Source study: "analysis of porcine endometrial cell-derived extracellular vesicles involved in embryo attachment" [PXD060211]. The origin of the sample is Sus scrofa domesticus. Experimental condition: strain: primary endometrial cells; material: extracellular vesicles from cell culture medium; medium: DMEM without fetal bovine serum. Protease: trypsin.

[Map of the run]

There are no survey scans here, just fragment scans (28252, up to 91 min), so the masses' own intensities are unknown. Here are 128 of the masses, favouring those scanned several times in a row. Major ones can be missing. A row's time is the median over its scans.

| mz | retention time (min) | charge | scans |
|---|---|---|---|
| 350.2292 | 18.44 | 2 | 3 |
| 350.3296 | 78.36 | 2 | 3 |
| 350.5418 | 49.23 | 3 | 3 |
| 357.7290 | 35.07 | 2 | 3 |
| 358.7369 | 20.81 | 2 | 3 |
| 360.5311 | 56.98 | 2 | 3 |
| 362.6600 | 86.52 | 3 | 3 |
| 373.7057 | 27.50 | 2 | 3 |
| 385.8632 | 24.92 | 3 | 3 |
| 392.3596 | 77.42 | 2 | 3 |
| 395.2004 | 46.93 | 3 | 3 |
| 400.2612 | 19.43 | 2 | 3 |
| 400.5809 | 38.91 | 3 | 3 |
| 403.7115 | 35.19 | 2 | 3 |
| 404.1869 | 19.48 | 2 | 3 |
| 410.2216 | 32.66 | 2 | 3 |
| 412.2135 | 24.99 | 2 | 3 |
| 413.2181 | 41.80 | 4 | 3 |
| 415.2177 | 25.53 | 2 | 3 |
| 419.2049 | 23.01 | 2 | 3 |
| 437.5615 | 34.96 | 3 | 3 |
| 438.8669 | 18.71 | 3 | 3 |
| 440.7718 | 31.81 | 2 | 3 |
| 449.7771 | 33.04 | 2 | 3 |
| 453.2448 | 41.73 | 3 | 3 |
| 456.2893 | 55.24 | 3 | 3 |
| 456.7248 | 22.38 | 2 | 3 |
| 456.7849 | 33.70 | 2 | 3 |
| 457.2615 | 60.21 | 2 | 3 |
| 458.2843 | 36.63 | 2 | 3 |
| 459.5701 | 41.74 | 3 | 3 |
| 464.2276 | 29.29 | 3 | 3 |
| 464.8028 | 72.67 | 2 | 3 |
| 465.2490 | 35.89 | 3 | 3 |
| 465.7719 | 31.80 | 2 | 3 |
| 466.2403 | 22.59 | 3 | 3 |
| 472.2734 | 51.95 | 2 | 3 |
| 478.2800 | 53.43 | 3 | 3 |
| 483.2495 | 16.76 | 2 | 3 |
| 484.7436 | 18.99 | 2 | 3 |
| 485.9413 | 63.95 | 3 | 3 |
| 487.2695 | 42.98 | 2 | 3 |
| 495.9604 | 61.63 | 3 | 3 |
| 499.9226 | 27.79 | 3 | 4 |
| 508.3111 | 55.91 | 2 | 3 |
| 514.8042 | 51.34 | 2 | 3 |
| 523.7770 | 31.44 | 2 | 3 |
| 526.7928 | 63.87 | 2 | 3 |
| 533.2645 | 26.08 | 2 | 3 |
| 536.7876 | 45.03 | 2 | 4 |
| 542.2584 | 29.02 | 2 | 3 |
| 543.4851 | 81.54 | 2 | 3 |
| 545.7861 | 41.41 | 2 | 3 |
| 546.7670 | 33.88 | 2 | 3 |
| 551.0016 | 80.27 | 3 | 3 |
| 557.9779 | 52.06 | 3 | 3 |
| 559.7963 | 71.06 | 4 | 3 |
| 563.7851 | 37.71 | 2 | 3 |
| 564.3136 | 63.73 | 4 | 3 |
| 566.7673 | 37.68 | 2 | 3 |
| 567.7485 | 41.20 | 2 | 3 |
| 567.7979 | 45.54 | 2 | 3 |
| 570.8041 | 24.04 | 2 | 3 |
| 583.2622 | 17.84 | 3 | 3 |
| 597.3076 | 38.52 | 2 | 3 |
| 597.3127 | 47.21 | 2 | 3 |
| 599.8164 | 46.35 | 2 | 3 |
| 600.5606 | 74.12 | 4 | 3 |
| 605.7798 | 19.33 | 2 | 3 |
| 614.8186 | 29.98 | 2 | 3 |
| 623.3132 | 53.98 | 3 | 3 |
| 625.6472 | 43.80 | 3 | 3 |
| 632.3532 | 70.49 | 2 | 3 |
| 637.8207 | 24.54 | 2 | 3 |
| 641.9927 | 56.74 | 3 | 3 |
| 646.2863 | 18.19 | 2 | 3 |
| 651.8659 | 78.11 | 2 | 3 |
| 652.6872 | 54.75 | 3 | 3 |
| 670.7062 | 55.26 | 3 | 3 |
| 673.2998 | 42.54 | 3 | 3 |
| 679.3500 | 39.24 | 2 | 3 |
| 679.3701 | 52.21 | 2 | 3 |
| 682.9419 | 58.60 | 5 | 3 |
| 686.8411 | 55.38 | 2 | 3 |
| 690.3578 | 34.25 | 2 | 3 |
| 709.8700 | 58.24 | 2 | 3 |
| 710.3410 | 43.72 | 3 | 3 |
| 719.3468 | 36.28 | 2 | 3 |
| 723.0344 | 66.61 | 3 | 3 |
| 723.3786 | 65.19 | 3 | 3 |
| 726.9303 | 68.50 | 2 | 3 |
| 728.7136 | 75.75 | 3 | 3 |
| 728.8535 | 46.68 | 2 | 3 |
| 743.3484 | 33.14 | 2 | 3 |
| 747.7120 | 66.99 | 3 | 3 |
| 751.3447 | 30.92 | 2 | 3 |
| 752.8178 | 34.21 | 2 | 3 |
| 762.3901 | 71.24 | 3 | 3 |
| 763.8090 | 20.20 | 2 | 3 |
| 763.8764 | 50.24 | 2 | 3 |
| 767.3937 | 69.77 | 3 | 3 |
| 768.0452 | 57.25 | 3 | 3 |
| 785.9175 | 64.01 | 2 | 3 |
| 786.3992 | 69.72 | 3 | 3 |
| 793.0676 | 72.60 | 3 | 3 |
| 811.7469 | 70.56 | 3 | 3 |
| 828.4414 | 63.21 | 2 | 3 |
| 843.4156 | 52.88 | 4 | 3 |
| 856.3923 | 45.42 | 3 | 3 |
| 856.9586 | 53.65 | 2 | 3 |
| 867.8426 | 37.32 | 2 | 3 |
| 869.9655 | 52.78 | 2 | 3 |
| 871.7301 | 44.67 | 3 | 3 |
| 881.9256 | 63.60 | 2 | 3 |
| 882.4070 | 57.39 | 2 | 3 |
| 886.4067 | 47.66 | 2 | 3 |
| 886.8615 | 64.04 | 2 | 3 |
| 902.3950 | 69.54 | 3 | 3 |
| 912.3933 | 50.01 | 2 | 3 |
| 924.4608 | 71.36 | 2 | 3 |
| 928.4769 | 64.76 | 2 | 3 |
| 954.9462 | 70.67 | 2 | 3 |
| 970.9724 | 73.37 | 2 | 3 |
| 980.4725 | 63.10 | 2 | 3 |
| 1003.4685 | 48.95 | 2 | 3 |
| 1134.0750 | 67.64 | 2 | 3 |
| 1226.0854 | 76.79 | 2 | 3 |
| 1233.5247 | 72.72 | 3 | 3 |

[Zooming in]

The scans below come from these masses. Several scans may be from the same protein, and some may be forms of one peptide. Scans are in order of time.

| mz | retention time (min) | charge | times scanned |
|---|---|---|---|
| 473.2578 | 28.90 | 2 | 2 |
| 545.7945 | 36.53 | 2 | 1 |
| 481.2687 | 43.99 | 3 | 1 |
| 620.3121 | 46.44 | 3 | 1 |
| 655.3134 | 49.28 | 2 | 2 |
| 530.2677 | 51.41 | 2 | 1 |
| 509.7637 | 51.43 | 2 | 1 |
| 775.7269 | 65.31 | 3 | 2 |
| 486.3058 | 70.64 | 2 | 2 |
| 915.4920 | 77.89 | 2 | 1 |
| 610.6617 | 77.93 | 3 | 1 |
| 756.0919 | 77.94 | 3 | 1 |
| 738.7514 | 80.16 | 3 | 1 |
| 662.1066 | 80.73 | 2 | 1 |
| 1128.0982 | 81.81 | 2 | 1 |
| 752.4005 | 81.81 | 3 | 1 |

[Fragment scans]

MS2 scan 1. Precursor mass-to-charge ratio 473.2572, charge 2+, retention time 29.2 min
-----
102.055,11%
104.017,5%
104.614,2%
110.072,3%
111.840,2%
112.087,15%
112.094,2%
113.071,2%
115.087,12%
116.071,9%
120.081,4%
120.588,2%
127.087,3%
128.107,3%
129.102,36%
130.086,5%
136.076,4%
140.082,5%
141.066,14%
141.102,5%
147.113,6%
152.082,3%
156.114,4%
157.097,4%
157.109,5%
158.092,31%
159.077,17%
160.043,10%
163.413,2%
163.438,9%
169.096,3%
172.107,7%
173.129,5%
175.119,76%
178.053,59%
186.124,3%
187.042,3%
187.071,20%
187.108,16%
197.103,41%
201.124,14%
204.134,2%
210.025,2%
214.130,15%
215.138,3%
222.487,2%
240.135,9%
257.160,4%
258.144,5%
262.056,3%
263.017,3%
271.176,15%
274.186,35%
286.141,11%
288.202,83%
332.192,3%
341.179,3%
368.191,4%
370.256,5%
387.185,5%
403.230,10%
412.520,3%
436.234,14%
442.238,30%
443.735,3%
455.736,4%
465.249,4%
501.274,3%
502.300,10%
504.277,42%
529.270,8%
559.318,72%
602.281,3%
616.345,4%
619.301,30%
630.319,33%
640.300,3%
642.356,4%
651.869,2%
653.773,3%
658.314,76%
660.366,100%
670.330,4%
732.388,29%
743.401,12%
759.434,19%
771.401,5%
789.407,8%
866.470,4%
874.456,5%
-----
Assignment: ADVTGVEVR (highly likely)
Protein: Pro-epidermal growth factor (EGF, Q00968)
Peak annotations:
y1 175.119
y2 274.186
y3 403.230
y4 502.300
y5 559.318
y6 660.366
y7 759.434
y8 874.456
b2 187.071
b3 286.141
b4 387.185
y1-H2O 157.109
y1-NH3 158.092
y2-NH3 257.160
y6-H2O 642.356
a2 159.077
a3 258.144
immonium E 102.055
immonium R-NH3 112.087
Likely co-fragmented peptide: GRLDSELR (2+), giving b2 214.130, y2 288.202, b4 442.238, y4 504.277, b5 529.270, y5 619.301, b6 658.314, y6 732.388, b7 771.401

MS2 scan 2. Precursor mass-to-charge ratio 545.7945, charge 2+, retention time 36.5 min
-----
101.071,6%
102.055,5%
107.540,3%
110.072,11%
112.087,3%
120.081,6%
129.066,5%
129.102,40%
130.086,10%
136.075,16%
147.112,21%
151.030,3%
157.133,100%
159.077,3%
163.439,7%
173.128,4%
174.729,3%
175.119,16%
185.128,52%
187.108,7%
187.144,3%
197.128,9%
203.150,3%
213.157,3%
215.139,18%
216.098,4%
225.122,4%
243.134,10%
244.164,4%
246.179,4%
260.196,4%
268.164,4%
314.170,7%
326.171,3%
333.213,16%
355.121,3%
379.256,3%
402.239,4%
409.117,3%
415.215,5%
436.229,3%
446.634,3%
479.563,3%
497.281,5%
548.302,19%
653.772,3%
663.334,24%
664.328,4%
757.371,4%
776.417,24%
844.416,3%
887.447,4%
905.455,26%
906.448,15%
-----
Assignment: ALELDSQSVK with an M+1 precursor (almost certain)
Protein: E3 ubiquitin-protein ligase CHIP (STUB1, A0A4X1SS64)
Peak annotations:
y1 147.112
y2 246.179
y3 333.213
y5 548.302
y6 663.334
y7 776.417
y8 905.455
b2 185.128
b3 314.170
b7 757.371
b8 844.416
y1-H2O 129.102
y1-NH3 130.086
y8-H2O 887.447
a2 157.133
int SV 187.108
int LE-CO 215.139
int SQ 216.098
int LE-H2O 225.122
int LE 243.134
immonium Q 101.071
immonium E 102.055

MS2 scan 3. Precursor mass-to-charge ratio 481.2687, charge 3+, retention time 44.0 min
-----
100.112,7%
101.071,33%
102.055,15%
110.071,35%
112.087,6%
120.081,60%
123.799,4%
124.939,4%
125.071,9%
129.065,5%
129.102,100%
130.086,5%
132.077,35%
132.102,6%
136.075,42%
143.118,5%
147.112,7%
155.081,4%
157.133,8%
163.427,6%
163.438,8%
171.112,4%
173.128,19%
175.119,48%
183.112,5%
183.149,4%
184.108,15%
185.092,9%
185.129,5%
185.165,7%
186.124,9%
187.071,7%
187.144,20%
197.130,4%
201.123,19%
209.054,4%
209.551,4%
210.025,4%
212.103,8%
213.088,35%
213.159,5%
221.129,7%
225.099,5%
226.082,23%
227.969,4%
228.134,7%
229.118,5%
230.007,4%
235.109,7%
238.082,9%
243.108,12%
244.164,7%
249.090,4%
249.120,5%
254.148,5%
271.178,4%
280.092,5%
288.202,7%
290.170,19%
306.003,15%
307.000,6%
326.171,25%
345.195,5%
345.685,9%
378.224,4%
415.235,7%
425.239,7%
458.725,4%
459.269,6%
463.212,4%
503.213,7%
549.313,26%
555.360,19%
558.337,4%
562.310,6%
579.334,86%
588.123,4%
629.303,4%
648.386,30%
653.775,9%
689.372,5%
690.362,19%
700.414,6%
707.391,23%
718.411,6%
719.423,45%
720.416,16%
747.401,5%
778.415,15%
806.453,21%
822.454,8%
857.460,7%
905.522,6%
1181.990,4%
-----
Assignment: NPPDIVVQPGHIR (almost certain)
Protein: Myelin protein zero like 1 (MPZL1, A0A8D0MUI3)
Peak annotations:
y1 175.119
y2 288.202
y5 579.334
y5++ 290.170
y6 707.391
y7 806.453
y8 905.522
b2 212.103
y2-NH3 271.178
y5-NH3 562.310
y6-NH3 690.362
y6-NH3++ 345.685
a2 184.108
int PDI 326.171
int PDIV 425.239
immonium Q 101.071
immonium H 110.071
immonium R-NH3 112.087

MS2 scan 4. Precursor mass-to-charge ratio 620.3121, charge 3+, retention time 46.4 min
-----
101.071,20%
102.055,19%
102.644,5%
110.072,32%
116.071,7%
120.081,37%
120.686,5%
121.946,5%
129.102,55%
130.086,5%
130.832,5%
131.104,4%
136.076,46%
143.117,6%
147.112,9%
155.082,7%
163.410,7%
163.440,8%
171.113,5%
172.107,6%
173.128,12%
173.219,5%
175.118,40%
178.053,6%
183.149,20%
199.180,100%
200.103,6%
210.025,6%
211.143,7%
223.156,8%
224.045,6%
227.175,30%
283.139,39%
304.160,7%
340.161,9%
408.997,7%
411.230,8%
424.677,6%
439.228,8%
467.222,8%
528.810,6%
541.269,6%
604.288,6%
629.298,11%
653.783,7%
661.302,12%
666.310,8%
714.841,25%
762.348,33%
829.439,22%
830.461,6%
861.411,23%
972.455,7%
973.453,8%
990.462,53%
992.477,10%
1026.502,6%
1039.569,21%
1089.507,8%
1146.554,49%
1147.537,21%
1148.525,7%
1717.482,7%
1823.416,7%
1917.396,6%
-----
Assignment: no peptide assigned

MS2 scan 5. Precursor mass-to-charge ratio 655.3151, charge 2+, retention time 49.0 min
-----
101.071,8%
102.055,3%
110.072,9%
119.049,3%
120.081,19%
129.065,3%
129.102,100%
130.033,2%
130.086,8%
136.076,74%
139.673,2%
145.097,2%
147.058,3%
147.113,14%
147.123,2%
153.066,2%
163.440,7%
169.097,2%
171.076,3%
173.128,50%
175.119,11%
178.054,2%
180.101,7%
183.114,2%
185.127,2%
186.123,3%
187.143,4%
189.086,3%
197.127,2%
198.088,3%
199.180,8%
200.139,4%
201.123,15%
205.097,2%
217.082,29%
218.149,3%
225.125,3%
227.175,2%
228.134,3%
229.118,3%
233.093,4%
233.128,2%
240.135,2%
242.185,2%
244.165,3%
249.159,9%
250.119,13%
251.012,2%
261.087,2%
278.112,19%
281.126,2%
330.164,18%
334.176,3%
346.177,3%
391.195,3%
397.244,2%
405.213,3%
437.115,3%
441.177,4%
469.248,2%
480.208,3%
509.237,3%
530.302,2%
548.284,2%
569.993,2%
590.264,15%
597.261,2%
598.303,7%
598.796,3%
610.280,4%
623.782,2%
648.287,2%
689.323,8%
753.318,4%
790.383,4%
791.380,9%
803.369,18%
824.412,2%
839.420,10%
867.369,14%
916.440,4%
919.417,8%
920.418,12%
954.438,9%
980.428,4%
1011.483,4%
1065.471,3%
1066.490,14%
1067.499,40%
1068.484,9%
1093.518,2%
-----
Assignment: TDLLNVC[+71.0371]M[+15.9949]DAK (highly likely)
Protein: Folate receptor beta (A0A4X1V0D5)
Peak annotations:
y1 147.113
y2 218.149
y4 480.208
y6 753.318
y7 867.369
y9 1093.518
b2 217.082
b3 330.164
y1-H2O 129.102
y1-NH3 130.086
y2-H2O 200.139
y2-NH3 201.123
y6-CH4SO 689.323
y7-CH4SO 803.369
a2 189.086

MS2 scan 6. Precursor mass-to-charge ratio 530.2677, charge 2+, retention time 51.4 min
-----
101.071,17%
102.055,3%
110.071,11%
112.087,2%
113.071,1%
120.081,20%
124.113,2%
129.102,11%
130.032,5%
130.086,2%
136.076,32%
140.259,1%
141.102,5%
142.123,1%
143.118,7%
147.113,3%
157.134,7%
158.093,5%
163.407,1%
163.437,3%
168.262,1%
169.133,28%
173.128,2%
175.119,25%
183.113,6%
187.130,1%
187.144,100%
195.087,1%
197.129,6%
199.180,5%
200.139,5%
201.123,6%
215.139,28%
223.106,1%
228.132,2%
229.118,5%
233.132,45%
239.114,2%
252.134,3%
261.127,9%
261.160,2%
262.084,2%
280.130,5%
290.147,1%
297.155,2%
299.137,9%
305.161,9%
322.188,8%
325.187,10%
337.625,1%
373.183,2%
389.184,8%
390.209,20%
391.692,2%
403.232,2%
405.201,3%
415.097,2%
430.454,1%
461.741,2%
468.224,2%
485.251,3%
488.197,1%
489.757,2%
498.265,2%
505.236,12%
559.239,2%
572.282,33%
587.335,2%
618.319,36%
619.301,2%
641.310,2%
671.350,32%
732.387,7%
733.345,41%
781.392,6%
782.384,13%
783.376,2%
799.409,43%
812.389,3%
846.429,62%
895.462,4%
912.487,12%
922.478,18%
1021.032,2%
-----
Assignment: M(ox)LQVSYFR (almost certain)
Protein: Endothelial protein C receptor (A0A481AA16)
Peak annotations:
y1 175.119
y2 322.188
y3 485.251
y4 572.282
y5 671.350
y6 799.409
y7 912.487
b2 261.127
b3 389.184
y1-NH3 158.093
y2-NH3 305.161
y3-NH3 468.224
y6-H2O 781.392
y6-NH3 782.384
y6-NH3++ 391.692
y7-NH3 895.462
b2-CH4SO 197.129
b3-CH4SO 325.187
a2 233.132
prec-CH4SO++ 498.265
immonium Q 101.071
immonium R-NH3 112.087
immonium F 120.081
immonium Y 136.076
Likely co-fragmented peptide: TLLDIDNTR (2+), giving b2 215.139, y3 390.209, y4 505.236, y5 618.319, y6 733.345, y7 846.429

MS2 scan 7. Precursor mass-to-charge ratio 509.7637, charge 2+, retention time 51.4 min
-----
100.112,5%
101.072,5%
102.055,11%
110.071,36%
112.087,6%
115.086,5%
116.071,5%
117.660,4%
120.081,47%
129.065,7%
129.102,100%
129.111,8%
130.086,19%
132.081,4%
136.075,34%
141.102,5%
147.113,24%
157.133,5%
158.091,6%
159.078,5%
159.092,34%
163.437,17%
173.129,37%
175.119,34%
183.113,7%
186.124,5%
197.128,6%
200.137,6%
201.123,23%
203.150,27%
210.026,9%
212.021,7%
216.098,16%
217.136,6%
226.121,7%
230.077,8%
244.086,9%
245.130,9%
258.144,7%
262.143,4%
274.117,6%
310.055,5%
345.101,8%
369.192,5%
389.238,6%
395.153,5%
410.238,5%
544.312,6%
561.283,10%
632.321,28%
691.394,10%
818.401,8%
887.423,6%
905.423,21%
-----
Assignment: ISWAGDLEK (almost certain)
Protein: Myelin protein zero like 1 (MPZL1, A0A8D0MUI3)
Peak annotations:
y1 147.113
y3 389.238
y5 561.283
y6 632.321
y7 818.401
y8 905.423
b2 201.123
y1-H2O 129.102
y1-NH3 130.086
y2-H2O 258.144
y8-H2O 887.423
b2-H2O 183.113
b3-H2O 369.192
a2 173.129
immonium E 102.055
immonium W 159.092

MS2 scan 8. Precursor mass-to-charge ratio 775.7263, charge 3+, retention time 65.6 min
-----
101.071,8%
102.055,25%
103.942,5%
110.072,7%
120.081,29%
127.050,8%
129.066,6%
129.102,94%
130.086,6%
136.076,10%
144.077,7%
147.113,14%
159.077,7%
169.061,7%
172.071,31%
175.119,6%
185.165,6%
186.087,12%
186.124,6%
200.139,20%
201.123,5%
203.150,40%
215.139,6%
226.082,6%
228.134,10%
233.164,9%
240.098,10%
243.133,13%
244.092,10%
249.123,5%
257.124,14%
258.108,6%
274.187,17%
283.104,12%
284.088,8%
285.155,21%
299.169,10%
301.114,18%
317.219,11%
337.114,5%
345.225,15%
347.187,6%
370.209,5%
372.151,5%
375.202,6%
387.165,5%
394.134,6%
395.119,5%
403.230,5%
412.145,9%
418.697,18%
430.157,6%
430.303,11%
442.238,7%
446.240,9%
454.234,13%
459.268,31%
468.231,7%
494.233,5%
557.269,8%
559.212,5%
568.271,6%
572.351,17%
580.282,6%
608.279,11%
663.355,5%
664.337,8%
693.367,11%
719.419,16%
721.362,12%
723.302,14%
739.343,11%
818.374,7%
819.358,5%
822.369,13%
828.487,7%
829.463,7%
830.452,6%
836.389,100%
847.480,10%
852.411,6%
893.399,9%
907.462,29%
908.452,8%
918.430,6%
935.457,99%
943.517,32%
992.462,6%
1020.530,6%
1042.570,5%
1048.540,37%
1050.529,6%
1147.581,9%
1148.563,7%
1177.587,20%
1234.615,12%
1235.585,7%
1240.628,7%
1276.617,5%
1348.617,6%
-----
Assignment: TIQDSNYGGKIPIVC[+71.0371]FAQGGGK with an M+1 precursor (more likely than not)
Protein: Transient receptor potential cation channel subfamily M member 8 (A0A4X1TDJ9), if the peptide is right
Peak annotations:
y1 147.113
y5 446.240
y7 664.337
y10 1050.529
y11 1147.581
b2 215.139
b7 822.369
b11 1177.587
y1-H2O 129.102
y1-NH3 130.086
y2-H2O 186.124
b11-H2O++ 580.282
immonium Q 101.071
immonium F 120.081
immonium Y 136.076

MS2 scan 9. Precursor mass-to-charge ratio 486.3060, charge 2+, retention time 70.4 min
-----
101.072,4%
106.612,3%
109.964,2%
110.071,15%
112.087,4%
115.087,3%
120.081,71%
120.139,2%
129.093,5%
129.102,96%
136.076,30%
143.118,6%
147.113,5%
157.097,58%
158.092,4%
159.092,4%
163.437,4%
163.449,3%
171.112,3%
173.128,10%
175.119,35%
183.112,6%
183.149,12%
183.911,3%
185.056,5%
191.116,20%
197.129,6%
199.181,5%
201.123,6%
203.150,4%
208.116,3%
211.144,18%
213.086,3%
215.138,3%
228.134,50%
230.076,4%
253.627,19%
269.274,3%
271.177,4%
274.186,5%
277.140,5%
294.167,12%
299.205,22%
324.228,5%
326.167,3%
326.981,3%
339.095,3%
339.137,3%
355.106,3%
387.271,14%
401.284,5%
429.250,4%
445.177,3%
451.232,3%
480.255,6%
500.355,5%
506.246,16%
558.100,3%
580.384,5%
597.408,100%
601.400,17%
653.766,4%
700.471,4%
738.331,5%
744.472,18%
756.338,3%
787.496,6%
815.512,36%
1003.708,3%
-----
Assignment: GVAFPLIVR (almost certain)
Protein: Endothelial protein C receptor (A0A481AA16)
Peak annotations:
y1 175.119
y2 274.186
y3 387.271
y4 500.355
y5 597.408
y5++ 299.205
y6 744.472
y7 815.512
b2 157.097
b3 228.134
y1-NH3 158.092
y5-NH3 580.384
a2 129.102
int VA-CO 143.118
int VA 171.112
int PL-CO 183.149
int PL 211.144
int PLI 324.228
int AFPL 429.250
immonium R-NH3 112.087
immonium F 120.081

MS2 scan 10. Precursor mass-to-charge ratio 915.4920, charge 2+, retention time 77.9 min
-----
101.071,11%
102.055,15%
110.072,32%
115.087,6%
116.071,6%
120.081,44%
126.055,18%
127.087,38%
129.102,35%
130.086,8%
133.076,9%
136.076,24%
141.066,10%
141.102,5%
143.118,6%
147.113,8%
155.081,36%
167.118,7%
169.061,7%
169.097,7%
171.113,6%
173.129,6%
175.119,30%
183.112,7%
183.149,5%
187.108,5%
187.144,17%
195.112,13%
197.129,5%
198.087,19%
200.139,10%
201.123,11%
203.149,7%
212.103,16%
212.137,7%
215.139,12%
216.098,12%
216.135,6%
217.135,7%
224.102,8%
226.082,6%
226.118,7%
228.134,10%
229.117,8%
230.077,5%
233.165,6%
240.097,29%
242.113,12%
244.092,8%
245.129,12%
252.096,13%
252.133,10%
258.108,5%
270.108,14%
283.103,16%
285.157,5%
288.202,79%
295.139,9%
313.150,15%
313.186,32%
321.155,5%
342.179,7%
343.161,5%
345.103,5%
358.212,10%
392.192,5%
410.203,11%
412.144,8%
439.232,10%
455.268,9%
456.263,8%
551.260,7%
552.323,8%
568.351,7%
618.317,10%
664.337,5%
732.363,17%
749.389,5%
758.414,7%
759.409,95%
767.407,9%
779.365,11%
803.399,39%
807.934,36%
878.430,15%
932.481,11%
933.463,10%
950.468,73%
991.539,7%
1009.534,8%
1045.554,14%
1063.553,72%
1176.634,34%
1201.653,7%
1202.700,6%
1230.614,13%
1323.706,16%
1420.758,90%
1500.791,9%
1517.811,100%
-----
Assignment: ASGPPPFLLFANSQDIR (highly likely)
Protein: Pro-epidermal growth factor (EGF, Q00968)
Peak annotations:
y1 175.119
y2 288.202
y5 618.317
y6 732.363
y7 803.399
y8 950.468
y9 1063.553
y10 1176.634
y11 1323.706
y12 1420.758
y13 1517.811
y13++ 759.409
y14++ 807.934
b3 216.098
b4 313.150
b5 410.203
b8 767.407
y13-NH3 1500.791
b2-H2O 141.066
b3-H2O 198.087
b4-H2O 295.139
b5-H2O 392.192
a4 285.157
int GP-CO 127.087
int GP 155.081
int PP-CO 167.118
int PP 195.112
int DI-CO 201.123
int PF-CO 217.135
int SGP-H2O 224.102
int DI 229.117
int SGP 242.113
int QD 244.092
int PF 245.129
int GPP 252.133
int PPF 342.179
int PFL 358.212
int PPPF 439.232
int PPFL 455.268
int PPFLL 568.351
immonium Q 101.071
immonium F 120.081

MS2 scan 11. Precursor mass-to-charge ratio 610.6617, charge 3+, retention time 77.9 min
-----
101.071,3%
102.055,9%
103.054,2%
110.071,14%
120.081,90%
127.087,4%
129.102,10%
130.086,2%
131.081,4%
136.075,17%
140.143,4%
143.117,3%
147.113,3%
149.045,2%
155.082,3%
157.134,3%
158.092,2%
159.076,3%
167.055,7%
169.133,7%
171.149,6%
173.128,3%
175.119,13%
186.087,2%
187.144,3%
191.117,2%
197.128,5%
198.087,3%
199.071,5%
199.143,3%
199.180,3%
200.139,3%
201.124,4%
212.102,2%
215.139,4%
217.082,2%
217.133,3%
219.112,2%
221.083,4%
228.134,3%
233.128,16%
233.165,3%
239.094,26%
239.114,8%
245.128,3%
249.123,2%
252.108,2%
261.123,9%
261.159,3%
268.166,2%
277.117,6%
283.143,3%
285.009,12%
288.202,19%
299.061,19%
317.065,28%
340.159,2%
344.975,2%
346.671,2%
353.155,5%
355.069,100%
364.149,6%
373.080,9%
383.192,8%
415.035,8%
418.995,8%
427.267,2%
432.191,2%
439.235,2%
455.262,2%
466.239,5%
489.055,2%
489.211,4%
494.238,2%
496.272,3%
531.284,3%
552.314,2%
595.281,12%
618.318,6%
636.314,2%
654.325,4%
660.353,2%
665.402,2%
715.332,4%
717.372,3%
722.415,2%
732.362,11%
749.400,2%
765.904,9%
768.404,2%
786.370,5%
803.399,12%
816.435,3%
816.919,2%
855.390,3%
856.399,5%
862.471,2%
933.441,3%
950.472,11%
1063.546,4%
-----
Same neutral mass as scan 10, at another charge and at about the same time. The peaks in common include scan 10's y1, y2, y5, y6, y7, y8 and y9.
Assignment: ASGPPPFLLFANSQDIR (highly likely)
Protein: Pro-epidermal growth factor (EGF, Q00968)
Peak annotations:
y1 175.119
y2 288.202
y4 531.284
y5 618.318
y6 732.362
y7 803.399
y8 950.472
y9 1063.546
b2 159.076
b7 654.325
y1-NH3 158.092
y6-NH3 715.332
y7-NH3 786.370
y8-NH3 933.441
b3-H2O 198.087
b7-H2O 636.314
b8-H2O 749.400
b9-H2O 862.471
a2 131.081
int PPPF 439.235
int PPFL 455.262
int PPPFL 552.314
int PPPFLL 665.402
immonium Q 101.071
immonium F 120.081

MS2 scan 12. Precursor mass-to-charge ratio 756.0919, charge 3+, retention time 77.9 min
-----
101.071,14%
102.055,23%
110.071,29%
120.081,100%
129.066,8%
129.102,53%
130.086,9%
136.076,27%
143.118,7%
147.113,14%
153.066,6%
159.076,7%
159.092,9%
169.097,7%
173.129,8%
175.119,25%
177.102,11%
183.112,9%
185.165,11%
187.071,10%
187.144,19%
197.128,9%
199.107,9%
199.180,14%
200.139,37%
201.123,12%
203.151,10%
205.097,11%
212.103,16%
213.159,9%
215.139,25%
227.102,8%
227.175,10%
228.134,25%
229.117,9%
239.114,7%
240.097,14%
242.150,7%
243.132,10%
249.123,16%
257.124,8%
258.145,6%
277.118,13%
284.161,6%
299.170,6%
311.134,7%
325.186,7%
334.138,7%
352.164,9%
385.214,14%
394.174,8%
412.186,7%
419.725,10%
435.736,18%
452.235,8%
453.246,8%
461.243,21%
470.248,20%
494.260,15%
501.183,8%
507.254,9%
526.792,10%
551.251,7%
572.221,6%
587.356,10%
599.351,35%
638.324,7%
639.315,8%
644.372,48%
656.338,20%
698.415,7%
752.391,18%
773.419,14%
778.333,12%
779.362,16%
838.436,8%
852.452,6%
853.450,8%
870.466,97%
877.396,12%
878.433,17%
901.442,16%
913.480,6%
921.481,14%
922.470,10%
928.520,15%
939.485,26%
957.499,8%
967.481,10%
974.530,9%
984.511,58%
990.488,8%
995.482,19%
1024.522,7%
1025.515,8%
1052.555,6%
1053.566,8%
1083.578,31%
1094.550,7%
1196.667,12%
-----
Assignment: QQATLNLSTLLVNPEGPTLTR (highly likely)
Protein: Fatty acid synthase (A0A4X1U8L3)
Peak annotations:
y1 175.119
y5 587.356
y6 644.372
y7 773.419
y8 870.466
y8++ 435.736
y9 984.511
y10 1083.578
y11 1196.667
b2 257.124
b6 656.338
b9 957.499
y8-H2O 852.452
y9-NH3 967.481
b2-H2O 239.114
b2-NH3 240.097
b3-NH3 311.134
b4-NH3 412.186
b6-H2O 638.324
b6-NH3 639.315
b7-NH3 752.391
b8-H2O 838.436
b9-H2O 939.485
b10-NH3 1053.566
a1 101.071
immonium E 102.055

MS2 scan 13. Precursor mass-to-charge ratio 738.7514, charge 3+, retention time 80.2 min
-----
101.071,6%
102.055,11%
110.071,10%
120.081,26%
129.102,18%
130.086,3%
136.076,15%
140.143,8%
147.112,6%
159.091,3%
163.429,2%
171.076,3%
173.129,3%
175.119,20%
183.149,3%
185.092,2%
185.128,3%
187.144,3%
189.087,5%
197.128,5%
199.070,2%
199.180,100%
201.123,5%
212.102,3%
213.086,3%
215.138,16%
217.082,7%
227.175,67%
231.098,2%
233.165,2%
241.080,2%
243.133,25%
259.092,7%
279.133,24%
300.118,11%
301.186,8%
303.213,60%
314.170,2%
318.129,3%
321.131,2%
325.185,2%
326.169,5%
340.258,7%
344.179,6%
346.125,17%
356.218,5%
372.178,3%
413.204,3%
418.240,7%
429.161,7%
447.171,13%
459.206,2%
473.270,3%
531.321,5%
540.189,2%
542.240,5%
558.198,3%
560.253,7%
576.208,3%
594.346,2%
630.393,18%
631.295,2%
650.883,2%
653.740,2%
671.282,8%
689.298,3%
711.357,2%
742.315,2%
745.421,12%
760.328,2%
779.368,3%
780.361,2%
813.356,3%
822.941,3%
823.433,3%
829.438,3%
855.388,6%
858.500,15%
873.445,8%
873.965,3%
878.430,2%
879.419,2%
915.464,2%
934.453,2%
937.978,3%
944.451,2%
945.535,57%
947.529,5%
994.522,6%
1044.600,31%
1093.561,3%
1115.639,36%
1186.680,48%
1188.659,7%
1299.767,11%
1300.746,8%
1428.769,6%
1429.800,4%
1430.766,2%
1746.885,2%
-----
Assignment: LLLETSEEIAAVSLDVLDKR (highly likely)
Protein: Pro-epidermal growth factor (EGF, Q00968)
Peak annotations:
y1 175.119
y2 303.213
y3 418.240
y4 531.321
y5 630.393
y6 745.421
y7 858.500
y8 945.535
y8++ 473.270
y9 1044.600
y10 1115.639
y11 1186.680
y12 1299.767
y15++ 822.941
y17++ 937.978
y18++ 994.522
b2 227.175
b3 340.258
b8 915.464
a2 199.180
int TS-H2O 171.076
int SL-CO 173.129
int IA 185.128
int TS 189.087
int SE-H2O 199.070
int SL 201.123
int ET-H2O 213.086
int LE-CO 215.138
int SE 217.082
int ET 231.098
int EE-H2O 241.080
int LE 243.133
int EE 259.092
int ETS-H2O 300.118
int EIA 314.170
int ETS 318.129
int LET-H2O 326.169
int LET 344.179
int SEE 346.125
int LLE 356.218
int EEI 372.178
int ETSE 447.171
int SEEI 459.206
immonium E 102.055

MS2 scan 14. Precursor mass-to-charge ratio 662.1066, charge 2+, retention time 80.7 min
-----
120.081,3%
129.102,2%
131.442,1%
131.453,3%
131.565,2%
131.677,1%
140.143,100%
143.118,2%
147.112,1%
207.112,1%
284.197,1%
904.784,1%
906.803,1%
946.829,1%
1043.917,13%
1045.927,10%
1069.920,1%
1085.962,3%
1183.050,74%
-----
Assignment: unassigned

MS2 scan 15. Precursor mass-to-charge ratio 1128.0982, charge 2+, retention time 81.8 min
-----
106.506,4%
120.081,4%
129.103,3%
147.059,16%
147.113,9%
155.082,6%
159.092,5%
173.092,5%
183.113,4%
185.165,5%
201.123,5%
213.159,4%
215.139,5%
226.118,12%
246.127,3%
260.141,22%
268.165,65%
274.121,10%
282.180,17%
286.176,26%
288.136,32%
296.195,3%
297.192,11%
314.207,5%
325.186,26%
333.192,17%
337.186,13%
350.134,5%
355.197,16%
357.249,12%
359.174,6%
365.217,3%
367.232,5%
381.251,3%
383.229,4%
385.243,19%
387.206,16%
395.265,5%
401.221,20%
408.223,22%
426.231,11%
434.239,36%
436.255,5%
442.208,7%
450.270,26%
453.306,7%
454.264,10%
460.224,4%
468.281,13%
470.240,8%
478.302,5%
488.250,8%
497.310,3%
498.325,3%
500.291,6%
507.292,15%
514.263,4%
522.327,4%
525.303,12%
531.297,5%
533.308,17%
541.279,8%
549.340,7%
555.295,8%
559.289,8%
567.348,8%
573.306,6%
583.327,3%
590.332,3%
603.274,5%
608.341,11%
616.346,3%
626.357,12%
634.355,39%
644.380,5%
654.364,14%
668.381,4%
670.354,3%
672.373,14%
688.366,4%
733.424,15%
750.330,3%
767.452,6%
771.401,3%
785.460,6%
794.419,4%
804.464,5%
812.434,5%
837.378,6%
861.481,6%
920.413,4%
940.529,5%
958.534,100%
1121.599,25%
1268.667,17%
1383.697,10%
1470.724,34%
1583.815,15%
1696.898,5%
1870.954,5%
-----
Assignment: ATLVC[+71.0371]LISDFYPGAVTVTWK (highly likely)
Protein: Ig lambda chain C region (P01846)
Peak annotations:
y1 147.113
y2 333.192
y3 434.239
y4 533.308
y5 634.355
y6 733.424
y7 804.464
y8 861.481
y9 958.534
y10 1121.599
y11 1268.667
y12 1383.697
y13 1470.724
y14 1583.815
y15 1696.898
y16 1870.954
b2 173.092
b3 286.176
b4 385.243
b5 559.289
b6 672.373
b7 785.460
y1-H2O 129.103
y5-H2O 616.346
y9-H2O 940.529
b2-H2O 155.082
b3-H2O 268.165
b4-H2O 367.232
b5-H2O 541.279
b6-H2O 654.364
b7-H2O 767.452
a4 357.249
a5 531.297
a6 644.380
int IS-H2O 183.113
int LV-CO 185.165
int IS 201.123
int LV 213.159
int TL 215.139
int PGA 226.118
int VC[+71.0371]-CO 246.127
int C[+71.0371]L-CO 260.141
int VC[+71.0371] 274.121
int C[+71.0371]L 288.136
int TLV-H2O 296.195
int TLV 314.207
int PGAV 325.186
int SDF 350.134
int LVC[+71.0371] 387.206
int C[+71.0371]LI 401.221
int PGAVT 426.231
int TLVC[+71.0371] 488.250
int LVC[+71.0371]L 500.291
int PGAVTV 525.303
immonium F 120.081
immonium W 159.092

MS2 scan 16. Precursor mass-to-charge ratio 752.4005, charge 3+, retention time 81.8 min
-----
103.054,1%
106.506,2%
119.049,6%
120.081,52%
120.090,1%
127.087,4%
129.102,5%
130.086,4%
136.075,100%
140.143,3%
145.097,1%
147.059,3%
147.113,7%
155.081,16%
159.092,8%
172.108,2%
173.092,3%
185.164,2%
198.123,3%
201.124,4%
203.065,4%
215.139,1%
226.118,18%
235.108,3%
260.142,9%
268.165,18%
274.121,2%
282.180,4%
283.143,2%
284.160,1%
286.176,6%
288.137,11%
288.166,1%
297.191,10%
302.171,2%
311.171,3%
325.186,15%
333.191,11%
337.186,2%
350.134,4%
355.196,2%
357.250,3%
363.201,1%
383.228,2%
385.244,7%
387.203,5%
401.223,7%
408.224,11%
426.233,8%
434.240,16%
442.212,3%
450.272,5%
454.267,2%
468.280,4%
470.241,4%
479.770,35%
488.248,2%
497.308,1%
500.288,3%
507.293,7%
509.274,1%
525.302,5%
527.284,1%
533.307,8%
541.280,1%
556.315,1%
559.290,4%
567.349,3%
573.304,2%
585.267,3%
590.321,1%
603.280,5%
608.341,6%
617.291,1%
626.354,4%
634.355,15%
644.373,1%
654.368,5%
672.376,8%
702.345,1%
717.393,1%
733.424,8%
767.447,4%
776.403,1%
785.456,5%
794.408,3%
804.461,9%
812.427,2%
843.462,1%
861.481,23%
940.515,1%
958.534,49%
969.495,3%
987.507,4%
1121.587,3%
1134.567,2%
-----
Same neutral mass as scan 15, at another charge and at about the same time. Recurring here: scan 15's y3, y4, y5, y6, y7, y8, y9 and y10.
Assignment: ATLVC[+71.0371]LISDFYPGAVTVTWK (highly likely)
Protein: Ig lambda chain C region (P01846)
Peak annotations:
y1 147.113
y2 333.191
y3 434.240
y4 533.307
y5 634.355
y6 733.424
y7 804.461
y8 861.481
y9 958.534
y9++ 479.770
y10 1121.587
b2 173.092
b3 286.176
b4 385.244
b5 559.290
b6 672.376
b7 785.456
b9 987.507
y1-H2O 129.102
y1-NH3 130.086
y9-H2O 940.515
b2-H2O 155.081
b3-H2O 268.165
b5-H2O 541.280
b6-H2O 654.368
b7-H2O 767.447
a2 145.097
a4 357.250
int IS 201.124
int SD 203.065
int TL 215.139
int PGA 226.118
int C[+71.0371]L-CO 260.142
int VC[+71.0371] 274.121
int TVT-H2O 284.160
int C[+71.0371]L 288.137
int TVT 302.171
int PGAV 325.186
int SDF 350.134
int LVC[+71.0371] 387.203
int C[+71.0371]LI 401.223
int PGAVT 426.233
int TVTW 488.248
int LVC[+71.0371]L 500.288
int PGAVTV 525.302
immonium F 120.081
immonium Y 136.075
immonium W 159.092

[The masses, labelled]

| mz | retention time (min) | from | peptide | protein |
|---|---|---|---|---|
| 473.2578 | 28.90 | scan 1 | ADVTGVEVR | EGF |
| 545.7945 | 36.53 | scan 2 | ALELDSQSVK with an M+1 precursor | STUB1 |
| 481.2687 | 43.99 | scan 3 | NPPDIVVQPGHIR | MPZL1 |
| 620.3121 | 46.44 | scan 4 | unlabelled | - |
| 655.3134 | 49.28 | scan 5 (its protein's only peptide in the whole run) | TDLLNVC[+71.0371]M[+15.9949]DAK | Folate receptor beta (A0A4X1V0D5) (rests on one peptide) |
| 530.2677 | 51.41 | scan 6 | M(ox)LQVSYFR | Endothelial protein C receptor (A0A481AA16) |
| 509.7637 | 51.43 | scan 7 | ISWAGDLEK | MPZL1 |
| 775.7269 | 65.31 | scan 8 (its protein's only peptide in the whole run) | TIQDSNYGGKIPIVC[+71.0371]FAQGGGK with an M+1 precursor (uncertain) | Transient receptor potential cation channel subfamily M member 8 (A0A4X1TDJ9), if the peptide is right (rests on one peptide) |
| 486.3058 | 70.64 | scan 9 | GVAFPLIVR | Endothelial protein C receptor (A0A481AA16) |
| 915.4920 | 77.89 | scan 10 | ASGPPPFLLFANSQDIR | EGF |
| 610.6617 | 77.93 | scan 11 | ASGPPPFLLFANSQDIR | EGF |
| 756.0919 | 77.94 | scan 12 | QQATLNLSTLLVNPEGPTLTR | Fatty acid synthase (A0A4X1U8L3) |
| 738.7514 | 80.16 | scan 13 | LLLETSEEIAAVSLDVLDKR | EGF |
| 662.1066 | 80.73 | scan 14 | unlabelled | - |
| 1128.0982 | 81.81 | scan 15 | ATLVC[+71.0371]LISDFYPGAVTVTWK | Ig lambda chain C region (P01846) |
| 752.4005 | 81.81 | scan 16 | ATLVC[+71.0371]LISDFYPGAVTVTWK | Ig lambda chain C region (P01846) |

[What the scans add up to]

- Scans 1, 10, 11 and 13: 3 peptides of Pro-epidermal growth factor (EGF, Q00968). These scans cover residues 185-213 and 478-494 of its 1214 residues.
- Scans 3 and 7: 2 peptides of Myelin protein zero like 1 (MPZL1, A0A8D0MUI3). These scans cover residues 107-115 and 139-151 of its 269 residues.
- Scans 6 and 9: 2 peptides of Endothelial protein C receptor (A0A481AA16). These scans cover residues 94-101 and 169-177 of its 303 residues.